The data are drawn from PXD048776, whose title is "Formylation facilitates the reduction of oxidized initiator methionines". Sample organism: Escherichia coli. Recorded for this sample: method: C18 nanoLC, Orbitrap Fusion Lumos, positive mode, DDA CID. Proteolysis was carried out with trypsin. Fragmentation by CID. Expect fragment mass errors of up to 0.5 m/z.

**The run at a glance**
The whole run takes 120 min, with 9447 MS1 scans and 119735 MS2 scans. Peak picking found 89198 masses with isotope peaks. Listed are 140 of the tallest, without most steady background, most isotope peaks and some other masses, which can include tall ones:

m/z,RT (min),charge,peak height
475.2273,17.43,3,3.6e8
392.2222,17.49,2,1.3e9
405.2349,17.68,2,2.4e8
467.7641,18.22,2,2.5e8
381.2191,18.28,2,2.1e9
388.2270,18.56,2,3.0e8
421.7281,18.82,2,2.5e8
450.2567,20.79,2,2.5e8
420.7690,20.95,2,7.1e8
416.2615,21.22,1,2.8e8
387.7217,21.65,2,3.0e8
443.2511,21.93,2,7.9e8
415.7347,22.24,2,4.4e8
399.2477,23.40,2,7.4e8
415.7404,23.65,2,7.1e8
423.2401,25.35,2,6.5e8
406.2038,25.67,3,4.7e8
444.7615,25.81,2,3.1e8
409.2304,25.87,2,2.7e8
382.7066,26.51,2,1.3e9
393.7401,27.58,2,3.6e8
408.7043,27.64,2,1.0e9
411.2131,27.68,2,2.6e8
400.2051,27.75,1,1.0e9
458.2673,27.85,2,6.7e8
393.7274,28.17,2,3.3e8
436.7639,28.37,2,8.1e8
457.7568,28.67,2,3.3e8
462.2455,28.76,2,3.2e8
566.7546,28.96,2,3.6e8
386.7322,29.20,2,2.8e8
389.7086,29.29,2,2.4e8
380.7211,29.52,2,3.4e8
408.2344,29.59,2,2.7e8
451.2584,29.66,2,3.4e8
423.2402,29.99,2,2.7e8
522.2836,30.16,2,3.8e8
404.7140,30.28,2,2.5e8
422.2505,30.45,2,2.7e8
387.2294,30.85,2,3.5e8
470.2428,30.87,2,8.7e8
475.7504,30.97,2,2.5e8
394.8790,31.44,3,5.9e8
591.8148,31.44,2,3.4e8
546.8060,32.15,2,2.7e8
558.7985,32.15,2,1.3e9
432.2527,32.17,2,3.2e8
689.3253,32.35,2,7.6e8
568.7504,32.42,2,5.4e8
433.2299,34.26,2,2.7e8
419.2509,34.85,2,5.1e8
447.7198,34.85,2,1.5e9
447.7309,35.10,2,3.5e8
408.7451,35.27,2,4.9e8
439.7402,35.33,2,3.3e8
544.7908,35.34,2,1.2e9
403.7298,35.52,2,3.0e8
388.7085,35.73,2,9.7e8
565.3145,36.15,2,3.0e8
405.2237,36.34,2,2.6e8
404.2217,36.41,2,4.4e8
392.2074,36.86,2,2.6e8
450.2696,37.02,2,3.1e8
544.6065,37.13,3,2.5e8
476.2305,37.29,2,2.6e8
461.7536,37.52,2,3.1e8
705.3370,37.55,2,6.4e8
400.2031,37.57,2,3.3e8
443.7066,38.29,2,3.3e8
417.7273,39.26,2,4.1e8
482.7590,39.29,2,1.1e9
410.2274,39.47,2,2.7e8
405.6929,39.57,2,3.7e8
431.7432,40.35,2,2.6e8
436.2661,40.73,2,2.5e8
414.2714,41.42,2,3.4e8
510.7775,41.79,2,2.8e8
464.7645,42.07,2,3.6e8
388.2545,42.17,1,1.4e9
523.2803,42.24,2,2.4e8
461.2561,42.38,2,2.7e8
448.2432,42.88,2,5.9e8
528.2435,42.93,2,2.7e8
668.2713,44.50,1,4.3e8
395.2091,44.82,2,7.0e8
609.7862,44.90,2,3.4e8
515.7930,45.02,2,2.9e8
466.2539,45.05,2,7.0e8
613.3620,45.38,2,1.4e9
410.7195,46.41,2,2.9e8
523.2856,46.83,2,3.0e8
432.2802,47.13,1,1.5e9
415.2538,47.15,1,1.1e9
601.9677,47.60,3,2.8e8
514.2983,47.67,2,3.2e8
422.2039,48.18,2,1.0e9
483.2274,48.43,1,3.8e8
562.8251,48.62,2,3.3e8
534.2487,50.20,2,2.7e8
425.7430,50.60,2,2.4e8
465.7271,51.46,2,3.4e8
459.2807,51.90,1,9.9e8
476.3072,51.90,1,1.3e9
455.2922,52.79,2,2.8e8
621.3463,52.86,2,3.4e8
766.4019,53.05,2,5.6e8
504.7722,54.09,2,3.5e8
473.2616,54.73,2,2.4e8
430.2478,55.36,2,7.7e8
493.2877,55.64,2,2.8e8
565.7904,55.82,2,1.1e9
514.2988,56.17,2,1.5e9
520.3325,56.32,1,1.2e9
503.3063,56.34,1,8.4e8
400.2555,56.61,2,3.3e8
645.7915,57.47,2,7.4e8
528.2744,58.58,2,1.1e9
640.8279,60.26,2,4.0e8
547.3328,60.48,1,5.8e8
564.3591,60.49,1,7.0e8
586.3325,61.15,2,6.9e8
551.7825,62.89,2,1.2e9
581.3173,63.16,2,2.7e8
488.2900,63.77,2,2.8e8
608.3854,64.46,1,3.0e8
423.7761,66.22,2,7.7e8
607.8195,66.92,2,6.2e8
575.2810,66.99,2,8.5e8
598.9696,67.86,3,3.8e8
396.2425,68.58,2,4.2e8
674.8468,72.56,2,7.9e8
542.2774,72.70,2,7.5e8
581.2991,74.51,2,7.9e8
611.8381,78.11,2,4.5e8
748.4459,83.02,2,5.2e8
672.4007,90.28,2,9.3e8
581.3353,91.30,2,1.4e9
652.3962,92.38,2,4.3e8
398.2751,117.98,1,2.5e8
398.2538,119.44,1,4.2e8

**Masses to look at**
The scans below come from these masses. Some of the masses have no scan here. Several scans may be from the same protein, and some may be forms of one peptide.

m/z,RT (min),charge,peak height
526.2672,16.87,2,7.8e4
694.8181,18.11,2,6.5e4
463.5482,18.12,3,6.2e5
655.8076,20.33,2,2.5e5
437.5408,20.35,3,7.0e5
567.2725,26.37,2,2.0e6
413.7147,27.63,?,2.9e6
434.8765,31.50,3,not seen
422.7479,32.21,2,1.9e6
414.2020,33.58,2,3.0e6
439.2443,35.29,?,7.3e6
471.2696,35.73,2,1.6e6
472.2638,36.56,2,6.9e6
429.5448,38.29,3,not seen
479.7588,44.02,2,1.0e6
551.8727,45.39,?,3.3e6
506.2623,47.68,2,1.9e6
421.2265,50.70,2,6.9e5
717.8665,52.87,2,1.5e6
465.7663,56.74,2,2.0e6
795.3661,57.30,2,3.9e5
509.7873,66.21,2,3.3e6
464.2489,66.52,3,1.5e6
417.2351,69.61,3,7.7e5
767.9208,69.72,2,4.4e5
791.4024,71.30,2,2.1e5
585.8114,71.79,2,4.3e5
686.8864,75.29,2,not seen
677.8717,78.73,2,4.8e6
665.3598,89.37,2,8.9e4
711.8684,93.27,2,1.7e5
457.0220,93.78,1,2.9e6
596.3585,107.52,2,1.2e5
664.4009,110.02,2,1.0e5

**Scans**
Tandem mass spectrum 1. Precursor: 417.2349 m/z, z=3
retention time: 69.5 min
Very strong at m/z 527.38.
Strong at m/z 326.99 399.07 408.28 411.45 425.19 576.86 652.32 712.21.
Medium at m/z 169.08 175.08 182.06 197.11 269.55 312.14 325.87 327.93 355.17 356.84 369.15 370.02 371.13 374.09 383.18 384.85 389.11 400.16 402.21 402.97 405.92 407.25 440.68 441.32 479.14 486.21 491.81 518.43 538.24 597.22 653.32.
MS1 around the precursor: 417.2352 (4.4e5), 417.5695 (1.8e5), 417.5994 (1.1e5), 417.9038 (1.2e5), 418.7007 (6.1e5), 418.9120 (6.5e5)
Ions assigned: 169.08 a2, 175.08 y1, 197.11 b2, 269.55 y4^2, 312.14 y2, 326.99 y5^2, 356.84 b7^2, 369.15 b4, 407.25 y3-H2O, 411.45 precursor-H2O^3, 425.19 y3, 441.32 y7^2, 491.81 y8^2, 527.38 y9^2, 576.86 y10^2, 597.22 b6, 712.21 b7
ID: PVATLDDILHR
Assignment confidence: almost certain

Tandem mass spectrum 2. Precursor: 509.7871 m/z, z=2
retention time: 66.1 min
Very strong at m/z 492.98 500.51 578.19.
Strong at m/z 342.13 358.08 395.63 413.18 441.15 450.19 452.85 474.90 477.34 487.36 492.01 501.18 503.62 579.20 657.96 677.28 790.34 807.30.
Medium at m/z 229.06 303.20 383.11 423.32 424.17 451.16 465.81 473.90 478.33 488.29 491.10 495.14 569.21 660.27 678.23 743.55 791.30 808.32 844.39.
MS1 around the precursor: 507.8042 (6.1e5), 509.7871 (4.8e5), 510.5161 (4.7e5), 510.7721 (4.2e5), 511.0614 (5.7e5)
Ions assigned: 229.06 b2, 303.20 y2, 342.13 b3, 395.63 y6^2, 413.18 a4, 441.15 b4, 450.19 y3, 451.16 y3 isotope, 500.51 precursor-H2O^2, 569.21 b5, 578.19 y4, 579.20 y4 isotope, 660.27 y5-NH3, 677.28 y5, 678.23 y5 isotope, 790.34 y6, 791.30 y6 isotope, 844.39 b7
ID: LDLVQFQR
Assignment confidence: almost certain

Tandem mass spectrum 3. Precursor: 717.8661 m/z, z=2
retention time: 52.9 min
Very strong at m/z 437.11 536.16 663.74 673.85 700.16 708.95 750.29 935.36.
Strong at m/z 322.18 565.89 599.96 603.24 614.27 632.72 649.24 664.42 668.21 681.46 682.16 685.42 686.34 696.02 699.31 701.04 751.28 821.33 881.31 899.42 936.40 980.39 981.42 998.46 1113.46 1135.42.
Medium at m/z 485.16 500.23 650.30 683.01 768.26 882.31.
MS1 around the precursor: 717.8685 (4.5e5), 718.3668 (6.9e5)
Ions assigned: 322.18 y2, 437.11 y3, 500.23 b5, 536.16 y4, 614.27 b6, 632.72 y11^2, 649.24 y5, 650.30 y5 isotope, 668.21 b7-NH3 or y12^2, 685.42 b7, 708.95 precursor-H2O^2, 750.29 y6, 751.28 y6 isotope, 768.26 b8-H2O, 821.33 y7, 881.31 b9-H2O, 882.31 b9-H2O isotope, 899.42 b9, 935.36 y8, 936.40 y8 isotope, 998.46 b10, 1113.46 b11, 1135.42 y10
ID: VAESLNATLVDM[Oxidation]R
Assignment confidence: almost certain

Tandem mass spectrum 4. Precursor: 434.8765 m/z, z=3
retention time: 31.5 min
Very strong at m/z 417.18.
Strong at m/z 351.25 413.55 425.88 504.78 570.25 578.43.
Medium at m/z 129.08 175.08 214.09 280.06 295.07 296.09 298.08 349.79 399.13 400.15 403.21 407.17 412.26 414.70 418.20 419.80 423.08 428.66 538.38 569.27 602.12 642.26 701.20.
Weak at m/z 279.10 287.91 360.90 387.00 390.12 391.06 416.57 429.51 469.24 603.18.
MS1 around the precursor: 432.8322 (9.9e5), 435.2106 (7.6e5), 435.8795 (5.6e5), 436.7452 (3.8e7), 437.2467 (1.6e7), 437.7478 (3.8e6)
Ions assigned: 295.07 b2, 349.79 b6^2, 351.25 y6^2, 390.12 y3, 419.80 y7^2, 469.24 y8^2, 504.78 y9^2, 569.27 y10-H2O^2, 578.43 y10^2, 602.12 b5, 603.18 b5 isotope, 701.20 y6
ID: FM[Oxidation]AVHPDVQDK
Assignment confidence: almost certain

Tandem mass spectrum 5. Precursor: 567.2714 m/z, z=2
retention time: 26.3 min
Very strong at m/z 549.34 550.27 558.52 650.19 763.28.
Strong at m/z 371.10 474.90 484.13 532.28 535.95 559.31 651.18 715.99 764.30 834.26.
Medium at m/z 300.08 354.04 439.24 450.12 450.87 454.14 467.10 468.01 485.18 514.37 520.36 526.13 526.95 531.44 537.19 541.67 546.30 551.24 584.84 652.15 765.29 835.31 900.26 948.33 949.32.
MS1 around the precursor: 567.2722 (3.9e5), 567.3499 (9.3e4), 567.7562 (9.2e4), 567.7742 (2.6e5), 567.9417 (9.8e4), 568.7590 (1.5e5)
Ions assigned: 300.08 b3, 354.04 b4-NH3, 371.10 b4, 467.10 b5-NH3, 474.90 y8^2, 484.13 b5, 558.52 precursor-H2O^2, 650.19 y5, 651.18 y5 isotope, 763.28 y6, 834.26 y7, 835.31 y7 isotope, 948.33 y8
ID: ANNAINDM[Oxidation]VR
Assignment confidence: almost certain

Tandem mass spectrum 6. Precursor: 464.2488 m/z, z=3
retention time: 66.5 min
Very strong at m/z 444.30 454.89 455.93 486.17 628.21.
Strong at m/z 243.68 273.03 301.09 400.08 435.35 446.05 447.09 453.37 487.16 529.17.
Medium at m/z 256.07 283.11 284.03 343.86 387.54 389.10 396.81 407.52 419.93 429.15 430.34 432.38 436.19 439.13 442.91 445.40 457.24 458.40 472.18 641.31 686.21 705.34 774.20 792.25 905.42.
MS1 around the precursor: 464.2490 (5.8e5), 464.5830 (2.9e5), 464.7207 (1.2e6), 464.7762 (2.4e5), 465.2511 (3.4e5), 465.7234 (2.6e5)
Ions assigned: 243.68 y4^2, 273.03 y2-NH3, 343.86 y6^2, 389.10 y3, 396.81 b7^2, 400.08 y7^2, 453.37 b8^2, 486.17 y4, 686.21 y6, 705.34 b6, 792.25 b7, 905.42 b8
ID: KNDFSISLPVDR
Assignment confidence: highly likely

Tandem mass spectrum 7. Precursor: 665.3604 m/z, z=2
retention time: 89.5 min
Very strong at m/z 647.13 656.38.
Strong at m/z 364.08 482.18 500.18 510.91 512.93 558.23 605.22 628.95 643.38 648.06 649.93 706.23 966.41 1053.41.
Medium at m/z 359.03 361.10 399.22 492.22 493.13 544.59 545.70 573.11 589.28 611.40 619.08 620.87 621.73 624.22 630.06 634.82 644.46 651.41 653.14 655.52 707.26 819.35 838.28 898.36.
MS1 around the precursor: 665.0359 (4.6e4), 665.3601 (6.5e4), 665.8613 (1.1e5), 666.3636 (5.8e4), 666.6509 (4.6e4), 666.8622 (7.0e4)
Ions assigned: 364.08 y3 or b3, 492.22 y4, 605.22 y5, 624.22 b5, 656.38 precursor-H2O^2, 706.23 y6, 819.35 y7, 838.28 b7, 966.41 y8 or b8, 1053.41 y9
ID: YLSFLTLKPTM[Oxidation]
Assignment confidence: highly likely

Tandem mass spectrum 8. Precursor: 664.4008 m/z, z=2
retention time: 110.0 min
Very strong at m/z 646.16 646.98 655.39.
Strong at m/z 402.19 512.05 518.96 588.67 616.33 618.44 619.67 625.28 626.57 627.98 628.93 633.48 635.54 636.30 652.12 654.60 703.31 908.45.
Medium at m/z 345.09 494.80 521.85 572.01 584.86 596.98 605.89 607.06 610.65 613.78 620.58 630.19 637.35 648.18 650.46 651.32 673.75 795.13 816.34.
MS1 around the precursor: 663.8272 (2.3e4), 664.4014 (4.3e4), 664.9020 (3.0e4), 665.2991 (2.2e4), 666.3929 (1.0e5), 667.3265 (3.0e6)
Ions assigned: 345.09 y3, 402.19 y4, 521.85 y10^2, 616.33 y6, 625.28 b6, 655.39 precursor-H2O^2, 703.31 y7, 816.34 y8, 908.45 b9-H2O
ID: DGILLLSTLGGLR
Assignment confidence: almost certain

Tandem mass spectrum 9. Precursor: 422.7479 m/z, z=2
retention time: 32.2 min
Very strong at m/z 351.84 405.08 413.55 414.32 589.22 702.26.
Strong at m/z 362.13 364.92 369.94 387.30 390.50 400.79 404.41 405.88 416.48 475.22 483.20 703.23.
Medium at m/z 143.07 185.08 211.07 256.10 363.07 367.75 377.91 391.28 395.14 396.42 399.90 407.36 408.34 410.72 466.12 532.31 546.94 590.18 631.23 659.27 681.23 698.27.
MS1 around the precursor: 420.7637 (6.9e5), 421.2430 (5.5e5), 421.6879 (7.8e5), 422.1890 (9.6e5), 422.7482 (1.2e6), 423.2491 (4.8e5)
Ions assigned: 143.07 b2, 256.10 b3, 351.84 y6^2, 362.13 y3, 363.07 y3 isotope, 387.30 y7^2, 413.55 precursor-H2O^2, 466.12 b5-NH3, 475.22 y4, 483.20 b5, 589.22 y5, 590.18 y5 isotope, 681.23 b7-NH3, 698.27 b7, 702.26 y6, 703.23 y6 isotope
ID: AALNLSQK
Assignment confidence: almost certain

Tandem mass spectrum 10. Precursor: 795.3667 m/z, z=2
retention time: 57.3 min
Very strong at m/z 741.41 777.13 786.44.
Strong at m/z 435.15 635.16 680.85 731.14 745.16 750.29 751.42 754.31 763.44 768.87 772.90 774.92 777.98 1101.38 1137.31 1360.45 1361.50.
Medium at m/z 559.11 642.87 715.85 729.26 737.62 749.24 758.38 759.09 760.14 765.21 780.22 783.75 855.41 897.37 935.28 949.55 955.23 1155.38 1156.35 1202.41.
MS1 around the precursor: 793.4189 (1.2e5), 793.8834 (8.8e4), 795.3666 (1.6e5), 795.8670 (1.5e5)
Ions assigned: 435.15 y3, 635.16 y5, 680.85 y12^2, 750.29 y6, 786.44 precursor-H2O^2, 897.37 y7, 955.23 b9, 1101.38 y9, 1137.31 b11-H2O, 1155.38 b11, 1202.41 y10, 1360.45 y12, 1361.50 y12 isotope
ID: TQGTTGM[Oxidation]FDSLPYR
Assignment confidence: almost certain

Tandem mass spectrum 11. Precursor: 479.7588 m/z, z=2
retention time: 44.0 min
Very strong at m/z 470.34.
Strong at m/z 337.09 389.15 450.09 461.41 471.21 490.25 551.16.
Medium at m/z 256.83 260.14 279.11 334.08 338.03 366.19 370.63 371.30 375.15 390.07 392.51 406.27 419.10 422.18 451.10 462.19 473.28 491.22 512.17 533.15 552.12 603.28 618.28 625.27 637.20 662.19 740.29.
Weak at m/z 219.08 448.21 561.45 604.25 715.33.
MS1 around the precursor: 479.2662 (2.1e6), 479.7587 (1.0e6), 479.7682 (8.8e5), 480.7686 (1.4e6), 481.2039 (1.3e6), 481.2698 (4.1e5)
Ions assigned: 219.08 b2, 334.08 b3, 370.63 y6^2, 375.15 y3, 406.27 y7^2, 419.10 a4, 470.34 precursor-H2O^2, 512.17 y4, 625.27 y5, 740.29 y6
ID: FADIHLSR
Assignment confidence: almost certain

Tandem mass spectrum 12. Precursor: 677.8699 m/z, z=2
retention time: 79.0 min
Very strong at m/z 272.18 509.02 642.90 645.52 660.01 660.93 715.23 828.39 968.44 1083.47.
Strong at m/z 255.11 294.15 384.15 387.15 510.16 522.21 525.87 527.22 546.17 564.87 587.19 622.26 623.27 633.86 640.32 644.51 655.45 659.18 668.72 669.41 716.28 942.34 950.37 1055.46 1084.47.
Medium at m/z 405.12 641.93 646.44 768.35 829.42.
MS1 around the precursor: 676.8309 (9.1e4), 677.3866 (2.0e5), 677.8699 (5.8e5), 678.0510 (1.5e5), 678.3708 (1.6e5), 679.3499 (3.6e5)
Ions assigned: 255.11 y2-NH3, 272.18 y2 or a3, 387.15 y3, 527.22 b5, 587.19 y5, 622.26 b6-H2O, 640.32 b6, 668.72 precursor-H2O^2, 715.23 y6, 716.28 y6 isotope, 768.35 b7, 828.39 y7, 829.42 y7 isotope, 968.44 b9, 1055.46 y9, 1083.47 b10, 1084.47 b10 isotope
ID: EAVNLIQSLDPR
Assignment confidence: almost certain

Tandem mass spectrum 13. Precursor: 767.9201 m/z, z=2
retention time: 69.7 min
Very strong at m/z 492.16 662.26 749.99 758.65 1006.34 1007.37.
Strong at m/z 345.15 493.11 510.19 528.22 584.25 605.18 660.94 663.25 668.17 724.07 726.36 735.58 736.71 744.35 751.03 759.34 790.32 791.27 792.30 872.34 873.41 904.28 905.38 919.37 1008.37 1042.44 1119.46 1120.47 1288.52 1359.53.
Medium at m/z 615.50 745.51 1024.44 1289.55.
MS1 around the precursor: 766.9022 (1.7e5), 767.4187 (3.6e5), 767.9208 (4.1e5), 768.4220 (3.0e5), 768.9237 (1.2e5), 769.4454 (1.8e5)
Ions assigned: 345.15 y3, 492.16 y4, 493.11 y4 isotope, 510.19 b5-H2O, 528.22 b5, 605.18 y5, 662.26 y6, 663.25 y6 isotope, 726.36 b7-H2O, 744.35 b7, 758.65 precursor-H2O^2, 759.34 precursor-NH3^2, 790.32 y7, 872.34 b8, 873.41 b8 isotope, 919.37 y8, 1006.34 y9, 1007.37 y9 isotope, 1024.44 b10-H2O, 1042.44 b10, 1119.46 y10, 1288.52 b12, 1289.55 b12 isotope, 1359.53 b13
ID: LTSLLSEQGIM[Oxidation]VAR isolated at M+1
Assignment confidence: almost certain

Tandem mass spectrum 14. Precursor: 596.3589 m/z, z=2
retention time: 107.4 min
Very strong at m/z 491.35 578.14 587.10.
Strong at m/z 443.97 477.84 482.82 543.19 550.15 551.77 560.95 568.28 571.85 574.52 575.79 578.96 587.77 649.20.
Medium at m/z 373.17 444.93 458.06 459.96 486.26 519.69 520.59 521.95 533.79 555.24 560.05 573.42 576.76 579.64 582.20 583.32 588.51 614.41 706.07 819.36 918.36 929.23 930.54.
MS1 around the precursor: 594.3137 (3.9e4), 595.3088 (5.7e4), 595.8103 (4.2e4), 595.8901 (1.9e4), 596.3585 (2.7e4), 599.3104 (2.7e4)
Ions assigned: 373.17 y3, 486.26 y4, 491.35 y9^2, 543.19 y5, 587.10 precursor-H2O^2, 649.20 b6, 706.07 b7, 819.36 b8, 918.36 b9
ID: [Gln->pyro-Glu]-QVPLDLGLVVR
Assignment confidence: highly likely

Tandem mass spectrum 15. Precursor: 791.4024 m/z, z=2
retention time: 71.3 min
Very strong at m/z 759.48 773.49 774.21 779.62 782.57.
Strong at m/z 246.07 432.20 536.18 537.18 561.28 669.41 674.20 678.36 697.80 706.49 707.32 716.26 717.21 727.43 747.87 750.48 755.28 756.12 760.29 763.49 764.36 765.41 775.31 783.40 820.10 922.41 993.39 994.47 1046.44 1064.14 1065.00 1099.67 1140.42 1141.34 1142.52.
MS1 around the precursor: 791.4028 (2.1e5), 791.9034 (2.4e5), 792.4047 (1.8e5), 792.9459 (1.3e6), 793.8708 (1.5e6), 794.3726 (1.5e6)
Ions assigned: 246.07 y2, 432.20 y4, 561.28 y5 or a6, 674.20 y6, 706.49 y13^2, 782.57 precursor-H2O^2, 922.41 y8, 993.39 y9, 994.47 y9 isotope, 1140.42 y10, 1141.34 y10 isotope
ID: GLGTLM[Oxidation]AM[Oxidation]TLESVAR
Assignment confidence: almost certain

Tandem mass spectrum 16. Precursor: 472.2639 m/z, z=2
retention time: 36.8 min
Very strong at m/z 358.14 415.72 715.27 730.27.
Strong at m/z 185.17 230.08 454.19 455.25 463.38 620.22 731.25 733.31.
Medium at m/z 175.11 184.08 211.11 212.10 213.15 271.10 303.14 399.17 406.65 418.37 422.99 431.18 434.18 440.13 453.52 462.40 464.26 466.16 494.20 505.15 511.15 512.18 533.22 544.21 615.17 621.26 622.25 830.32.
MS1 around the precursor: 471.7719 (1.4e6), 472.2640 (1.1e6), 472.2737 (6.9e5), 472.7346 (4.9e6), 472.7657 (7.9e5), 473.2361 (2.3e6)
Ions assigned: 175.11 y1, 185.17 a2, 213.15 b2, 303.14 y2, 399.17 b4, 422.99 y7^2, 463.38 precursor-H2O^2, 494.20 b5-H2O
ID: VIDALQ[Deamidated]QR
Assignment confidence: less likely
Not ruled out: VIDALQQR isolated at M+1 (less likely); VIDALQQ[Deamidated]R (less likely); IPLSDGSVR (less likely)

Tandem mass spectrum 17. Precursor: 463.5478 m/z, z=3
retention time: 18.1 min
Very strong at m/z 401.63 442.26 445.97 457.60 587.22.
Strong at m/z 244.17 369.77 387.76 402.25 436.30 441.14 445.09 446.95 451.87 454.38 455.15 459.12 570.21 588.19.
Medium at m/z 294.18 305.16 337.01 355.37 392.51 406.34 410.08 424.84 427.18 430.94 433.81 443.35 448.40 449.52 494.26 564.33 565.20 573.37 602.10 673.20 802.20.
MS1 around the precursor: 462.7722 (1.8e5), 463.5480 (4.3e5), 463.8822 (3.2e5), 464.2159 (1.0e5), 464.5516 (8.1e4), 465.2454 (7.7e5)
Ions assigned: 244.17 y2, 294.18 y6^2, 337.01 b6^2, 401.63 b7^2, 402.25 y4, 427.18 a4, 441.14 y5-H2O, 457.60 precursor-H2O^3, 459.12 y5, 494.26 b9^2, 573.37 b11^2, 587.22 y6, 588.19 y6 isotope, 602.10 b5, 673.20 b6, 802.20 b7
ID: M[Oxidation]LHGM[Oxidation]AEQGSAPK
Assignment confidence: almost certain

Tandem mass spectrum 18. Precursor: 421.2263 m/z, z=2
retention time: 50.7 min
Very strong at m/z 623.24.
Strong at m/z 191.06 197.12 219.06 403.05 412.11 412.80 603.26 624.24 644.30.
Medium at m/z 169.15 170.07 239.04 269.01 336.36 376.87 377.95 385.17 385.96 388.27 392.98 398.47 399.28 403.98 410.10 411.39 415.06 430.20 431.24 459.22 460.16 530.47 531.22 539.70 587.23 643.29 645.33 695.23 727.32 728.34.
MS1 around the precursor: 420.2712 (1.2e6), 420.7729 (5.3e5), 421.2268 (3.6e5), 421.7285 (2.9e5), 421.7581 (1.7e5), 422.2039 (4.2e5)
Ions assigned: 191.06 a2, 219.06 b2, 412.11 precursor-H2O^2, 623.24 y5, 624.24 y5 isotope, 695.23 b6
ID: AFYEALK
Assignment confidence: highly likely

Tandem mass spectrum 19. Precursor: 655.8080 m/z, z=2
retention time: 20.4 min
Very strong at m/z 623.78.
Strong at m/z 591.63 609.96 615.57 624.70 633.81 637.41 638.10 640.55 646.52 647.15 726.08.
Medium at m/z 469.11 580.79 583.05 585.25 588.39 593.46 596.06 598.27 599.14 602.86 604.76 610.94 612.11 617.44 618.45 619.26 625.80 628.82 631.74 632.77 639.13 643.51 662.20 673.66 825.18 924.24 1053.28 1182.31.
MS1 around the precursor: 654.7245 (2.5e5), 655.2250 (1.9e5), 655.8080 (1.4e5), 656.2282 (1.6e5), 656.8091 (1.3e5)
Ions assigned: 585.25 b5, 591.63 y10^2, 598.27 y4, 646.52 precursor-H2O^2, 726.08 y6, 825.18 y7, 924.24 y8, 1053.28 y9, 1182.31 y10
ID: KEEVVGAEM[Oxidation]M[Oxidation]R
Assignment confidence: almost certain

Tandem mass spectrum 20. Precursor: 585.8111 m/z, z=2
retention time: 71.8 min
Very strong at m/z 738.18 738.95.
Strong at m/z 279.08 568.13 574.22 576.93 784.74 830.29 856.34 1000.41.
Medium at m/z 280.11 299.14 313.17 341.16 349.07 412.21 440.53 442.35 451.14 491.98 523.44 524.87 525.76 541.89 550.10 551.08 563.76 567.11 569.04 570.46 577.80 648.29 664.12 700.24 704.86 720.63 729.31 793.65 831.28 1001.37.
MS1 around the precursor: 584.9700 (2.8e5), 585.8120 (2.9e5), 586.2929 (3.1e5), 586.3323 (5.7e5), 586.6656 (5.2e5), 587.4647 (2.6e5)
Ions assigned: 313.17 a4, 341.16 b4, 442.35 b5, 451.14 y3, 576.93 precursor-H2O^2, 729.31 y5, 830.29 y6, 831.28 y6 isotope, 1000.41 y8, 1001.37 y8 isotope
ID: GIGITDYYIR
Assignment confidence: more likely than not

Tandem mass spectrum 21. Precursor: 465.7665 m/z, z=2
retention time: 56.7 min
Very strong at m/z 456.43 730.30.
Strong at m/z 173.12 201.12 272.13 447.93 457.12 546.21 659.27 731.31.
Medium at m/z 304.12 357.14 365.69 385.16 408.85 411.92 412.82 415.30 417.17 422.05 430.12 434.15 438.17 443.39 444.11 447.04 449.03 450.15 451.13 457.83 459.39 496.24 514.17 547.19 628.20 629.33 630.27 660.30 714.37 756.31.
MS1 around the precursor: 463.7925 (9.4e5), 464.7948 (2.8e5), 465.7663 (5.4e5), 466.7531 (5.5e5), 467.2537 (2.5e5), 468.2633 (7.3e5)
Ions assigned: 173.12 a2, 201.12 b2, 272.13 b3, 304.12 y2, 365.69 y6^2, 385.16 b4, 417.17 y3, 456.43 precursor-H2O^2, 496.24 b5-H2O, 514.17 b5, 546.21 y4, 547.19 y4 isotope, 659.27 y5, 660.30 y5 isotope, 730.30 y6, 731.31 y6 isotope, 756.31 b7
ID: SLALEIER
Assignment confidence: almost certain

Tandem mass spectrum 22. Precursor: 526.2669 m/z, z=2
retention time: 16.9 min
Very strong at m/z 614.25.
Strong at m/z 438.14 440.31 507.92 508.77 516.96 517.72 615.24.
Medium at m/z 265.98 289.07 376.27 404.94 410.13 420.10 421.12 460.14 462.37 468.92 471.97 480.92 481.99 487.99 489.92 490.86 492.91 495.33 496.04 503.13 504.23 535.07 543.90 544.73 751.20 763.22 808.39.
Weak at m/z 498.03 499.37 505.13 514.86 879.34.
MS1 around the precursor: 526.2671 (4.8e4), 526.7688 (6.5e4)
Ions assigned: 289.07 y3, 376.27 y7^2, 404.94 y8^2, 410.13 a5, 420.10 b5-H2O, 438.14 b5, 440.31 y9^2, 535.07 b6, 614.25 y6, 615.24 y6 isotope, 751.20 y7, 763.22 b8, 808.39 y8, 879.34 y9
ID: TAAGHPVEGGR
Assignment confidence: almost certain

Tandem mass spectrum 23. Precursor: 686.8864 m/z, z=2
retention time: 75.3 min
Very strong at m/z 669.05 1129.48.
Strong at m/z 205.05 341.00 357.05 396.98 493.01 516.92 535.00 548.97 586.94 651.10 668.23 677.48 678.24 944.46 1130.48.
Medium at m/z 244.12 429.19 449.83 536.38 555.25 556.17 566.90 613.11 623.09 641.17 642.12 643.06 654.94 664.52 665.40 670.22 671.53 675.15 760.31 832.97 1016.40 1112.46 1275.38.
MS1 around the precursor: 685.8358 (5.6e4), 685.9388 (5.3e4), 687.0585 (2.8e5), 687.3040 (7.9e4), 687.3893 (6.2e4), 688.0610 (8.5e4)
Ions assigned: 244.12 y2, 357.05 y3, 429.19 b4, 613.11 b6, 760.31 y7, 944.46 y9, 1016.40 b10, 1112.46 b11-NH3, 1129.48 b11, 1130.48 b11 isotope
ID: APFIALNM[Oxidation]AAIPK
Assignment confidence: highly likely

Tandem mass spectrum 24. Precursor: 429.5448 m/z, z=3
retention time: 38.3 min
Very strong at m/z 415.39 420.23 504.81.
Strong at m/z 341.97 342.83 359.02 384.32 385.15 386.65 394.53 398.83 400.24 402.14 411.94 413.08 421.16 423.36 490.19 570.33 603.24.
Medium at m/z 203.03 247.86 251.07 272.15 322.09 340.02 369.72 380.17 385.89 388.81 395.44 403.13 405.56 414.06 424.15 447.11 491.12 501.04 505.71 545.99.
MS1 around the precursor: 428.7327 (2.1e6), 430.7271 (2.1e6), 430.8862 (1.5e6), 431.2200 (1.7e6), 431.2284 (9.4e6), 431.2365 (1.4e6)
Ions assigned: 251.07 a2, 322.09 a3, 504.81 y9^2, 570.33 y10^2
ID: FMAVHPDVQDK
Assignment confidence: highly likely

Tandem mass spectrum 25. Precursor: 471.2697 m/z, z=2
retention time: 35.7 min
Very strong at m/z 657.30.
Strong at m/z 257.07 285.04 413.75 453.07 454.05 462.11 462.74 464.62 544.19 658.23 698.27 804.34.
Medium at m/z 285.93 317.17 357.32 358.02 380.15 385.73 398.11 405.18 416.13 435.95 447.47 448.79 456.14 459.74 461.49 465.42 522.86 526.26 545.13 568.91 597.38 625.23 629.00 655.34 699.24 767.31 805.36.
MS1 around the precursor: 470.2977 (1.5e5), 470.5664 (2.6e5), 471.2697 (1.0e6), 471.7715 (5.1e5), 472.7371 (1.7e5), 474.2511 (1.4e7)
Ions assigned: 257.07 a2, 285.04 b2, 317.17 y3, 380.15 b3-H2O, 398.11 b3, 416.13 y4, 462.11 precursor-H2O^2, 526.26 b4, 544.19 y5, 545.13 y5 isotope, 625.23 b5, 657.30 y6, 658.23 y6 isotope, 767.31 b7, 804.34 y7, 805.36 y7 isotope
ID: HFLQVAAR
Assignment confidence: almost certain

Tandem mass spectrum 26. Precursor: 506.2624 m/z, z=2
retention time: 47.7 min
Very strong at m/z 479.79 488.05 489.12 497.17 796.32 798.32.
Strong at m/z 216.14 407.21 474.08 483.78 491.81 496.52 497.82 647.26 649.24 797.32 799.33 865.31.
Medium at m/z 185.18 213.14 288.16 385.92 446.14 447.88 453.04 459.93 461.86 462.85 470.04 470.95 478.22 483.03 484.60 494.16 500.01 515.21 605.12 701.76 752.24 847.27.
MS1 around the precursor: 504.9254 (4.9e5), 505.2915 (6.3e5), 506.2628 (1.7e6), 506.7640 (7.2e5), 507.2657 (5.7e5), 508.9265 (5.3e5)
Ions assigned: 216.14 b2, 407.21 y3, 474.08 b4-H2O, 497.17 precursor-H2O^2, 605.12 b5, 649.24 y5, 752.24 b6, 796.32 y6, 797.32 y6 isotope, 847.27 b7-H2O, 865.31 b7
ID: SQM[Oxidation]EIFIK
Assignment confidence: almost certain

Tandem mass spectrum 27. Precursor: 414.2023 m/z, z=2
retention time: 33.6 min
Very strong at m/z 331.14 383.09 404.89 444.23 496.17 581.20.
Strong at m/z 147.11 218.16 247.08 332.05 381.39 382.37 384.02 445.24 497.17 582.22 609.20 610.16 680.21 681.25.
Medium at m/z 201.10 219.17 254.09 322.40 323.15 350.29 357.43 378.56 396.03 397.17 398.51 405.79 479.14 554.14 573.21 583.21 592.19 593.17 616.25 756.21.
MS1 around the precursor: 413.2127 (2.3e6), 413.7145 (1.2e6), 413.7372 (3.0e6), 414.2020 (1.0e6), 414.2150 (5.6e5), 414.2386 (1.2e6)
Ions assigned: 147.11 y1, 201.10 y2-NH3, 218.16 y2, 331.14 y3, 404.89 precursor-H2O^2, 479.14 b4-H2O, 592.19 b5-H2O, 680.21 y6
ID: M[Oxidation]SFDIAK
Assignment confidence: almost certain

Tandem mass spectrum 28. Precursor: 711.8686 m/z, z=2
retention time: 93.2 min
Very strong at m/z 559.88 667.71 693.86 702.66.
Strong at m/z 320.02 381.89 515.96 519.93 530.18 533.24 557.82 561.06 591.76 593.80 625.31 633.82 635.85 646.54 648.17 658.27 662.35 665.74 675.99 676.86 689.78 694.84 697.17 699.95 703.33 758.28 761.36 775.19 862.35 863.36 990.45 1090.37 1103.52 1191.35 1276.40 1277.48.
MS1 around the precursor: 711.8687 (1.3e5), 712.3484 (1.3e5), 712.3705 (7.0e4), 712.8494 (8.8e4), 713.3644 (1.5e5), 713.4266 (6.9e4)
Ions assigned: 320.02 b3, 533.24 y4, 633.82 y10^2, 648.17 y5, 662.35 b6, 702.66 precursor-H2O^2, 758.28 b7-NH3, 761.36 y6, 775.19 b7, 862.35 y7, 863.36 y7 isotope, 990.45 y8, 1090.37 b10, 1103.52 y9, 1276.40 b11
ID: GVM[Dioxidation]LQTLDSLWK
Assignment confidence: highly likely

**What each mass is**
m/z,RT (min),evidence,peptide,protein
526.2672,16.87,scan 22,TAAGHPVEGGR,pldB
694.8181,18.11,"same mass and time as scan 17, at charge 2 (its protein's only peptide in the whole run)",M[Oxidation]LHGM[Oxidation]AEQGSAPK,proY (rests on one peptide)
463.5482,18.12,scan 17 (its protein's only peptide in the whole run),M[Oxidation]LHGM[Oxidation]AEQGSAPK,proY (rests on one peptide)
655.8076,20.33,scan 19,KEEVVGAEM[Oxidation]M[Oxidation]R,secA
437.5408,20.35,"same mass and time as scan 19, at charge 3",KEEVVGAEM[Oxidation]M[Oxidation]R,secA
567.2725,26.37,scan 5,ANNAINDM[Oxidation]VR,mukF
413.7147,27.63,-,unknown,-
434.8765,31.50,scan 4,FM[Oxidation]AVHPDVQDK,fabY
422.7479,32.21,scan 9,AALNLSQK,yjhG
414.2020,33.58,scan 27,M[Oxidation]SFDIAK,dxs
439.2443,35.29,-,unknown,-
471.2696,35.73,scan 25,HFLQVAAR,glnG
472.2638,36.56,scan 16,VIDALQ[Deamidated]QR (only a guess),"waaQ, if the peptide is right"
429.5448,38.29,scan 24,FMAVHPDVQDK,fabY
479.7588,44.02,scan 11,FADIHLSR,ygiF
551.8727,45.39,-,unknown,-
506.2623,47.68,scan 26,SQM[Oxidation]EIFIK,ruvB
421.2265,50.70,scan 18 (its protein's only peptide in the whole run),AFYEALK,ydjY (rests on one peptide)
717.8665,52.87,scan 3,VAESLNATLVDM[Oxidation]R,dxs
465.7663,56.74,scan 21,SLALEIER,rseP
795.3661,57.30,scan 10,TQGTTGM[Oxidation]FDSLPYR,yjhG
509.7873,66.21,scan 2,LDLVQFQR,otsA
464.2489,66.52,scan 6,KNDFSISLPVDR,mukF
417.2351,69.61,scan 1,PVATLDDILHR,fabY
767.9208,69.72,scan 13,LTSLLSEQGIM[Oxidation]VAR isolated at M+1,rpoN
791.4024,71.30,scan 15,GLGTLM[Oxidation]AM[Oxidation]TLESVAR,fabY
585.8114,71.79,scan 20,GIGITDYYIR (uncertain),"mukF, if the peptide is right"
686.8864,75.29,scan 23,APFIALNM[Oxidation]AAIPK,glnG
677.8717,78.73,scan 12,EAVNLIQSLDPR,rpoN
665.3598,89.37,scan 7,YLSFLTLKPTM[Oxidation],ychF
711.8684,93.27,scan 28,GVM[Dioxidation]LQTLDSLWK,secA
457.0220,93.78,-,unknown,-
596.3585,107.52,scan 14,[Gln->pyro-Glu]-QVPLDLGLVVR,mukF
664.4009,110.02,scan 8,DGILLLSTLGGLR,yjhG

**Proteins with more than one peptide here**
- Scans 1, 4, 15 and 24: 3 peptides of Probable acyltransferase FabY (fabY, P0ADQ4). These scans cover residues 89-114 and 160-170 of its 329 residues.
- Scans 3 and 27: 2 peptides of 1-deoxy-D-xylulose-5-phosphate synthase (dxs, Q8XE76). These scans cover residues 1-7 and 521-533 of its 620 residues.
- Scans 5, 6 and 14: 3 peptides of Chromosome partition protein MukF (mukF, Q8XDG2). These scans cover residues 17-28, 74-83 and 373-383 of its 440 residues. Scan 20 may belong here too.
- Scans 8, 9 and 10: 3 peptides of D-xylonate dehydratase YjhG (yjhG, P39358). These scans cover residues 62-74, 123-136 and 276-283 of its 655 residues.
- Scans 12 and 13: 2 peptides of RNA polymerase sigma-54 factor (rpoN, P24255). These scans cover residues 248-259 and 442-455 of its 477 residues.
- Scans 19 and 28: 2 peptides of Protein translocase subunit SecA (secA, P10408). These scans cover residues 750-760 and 765-776 of its 901 residues.
- Scans 23 and 25: 2 peptides of DNA-binding transcriptional regulator NtrC (glnG, P0AFB9). These scans cover residues 190-202 and 324-331 of its 469 residues.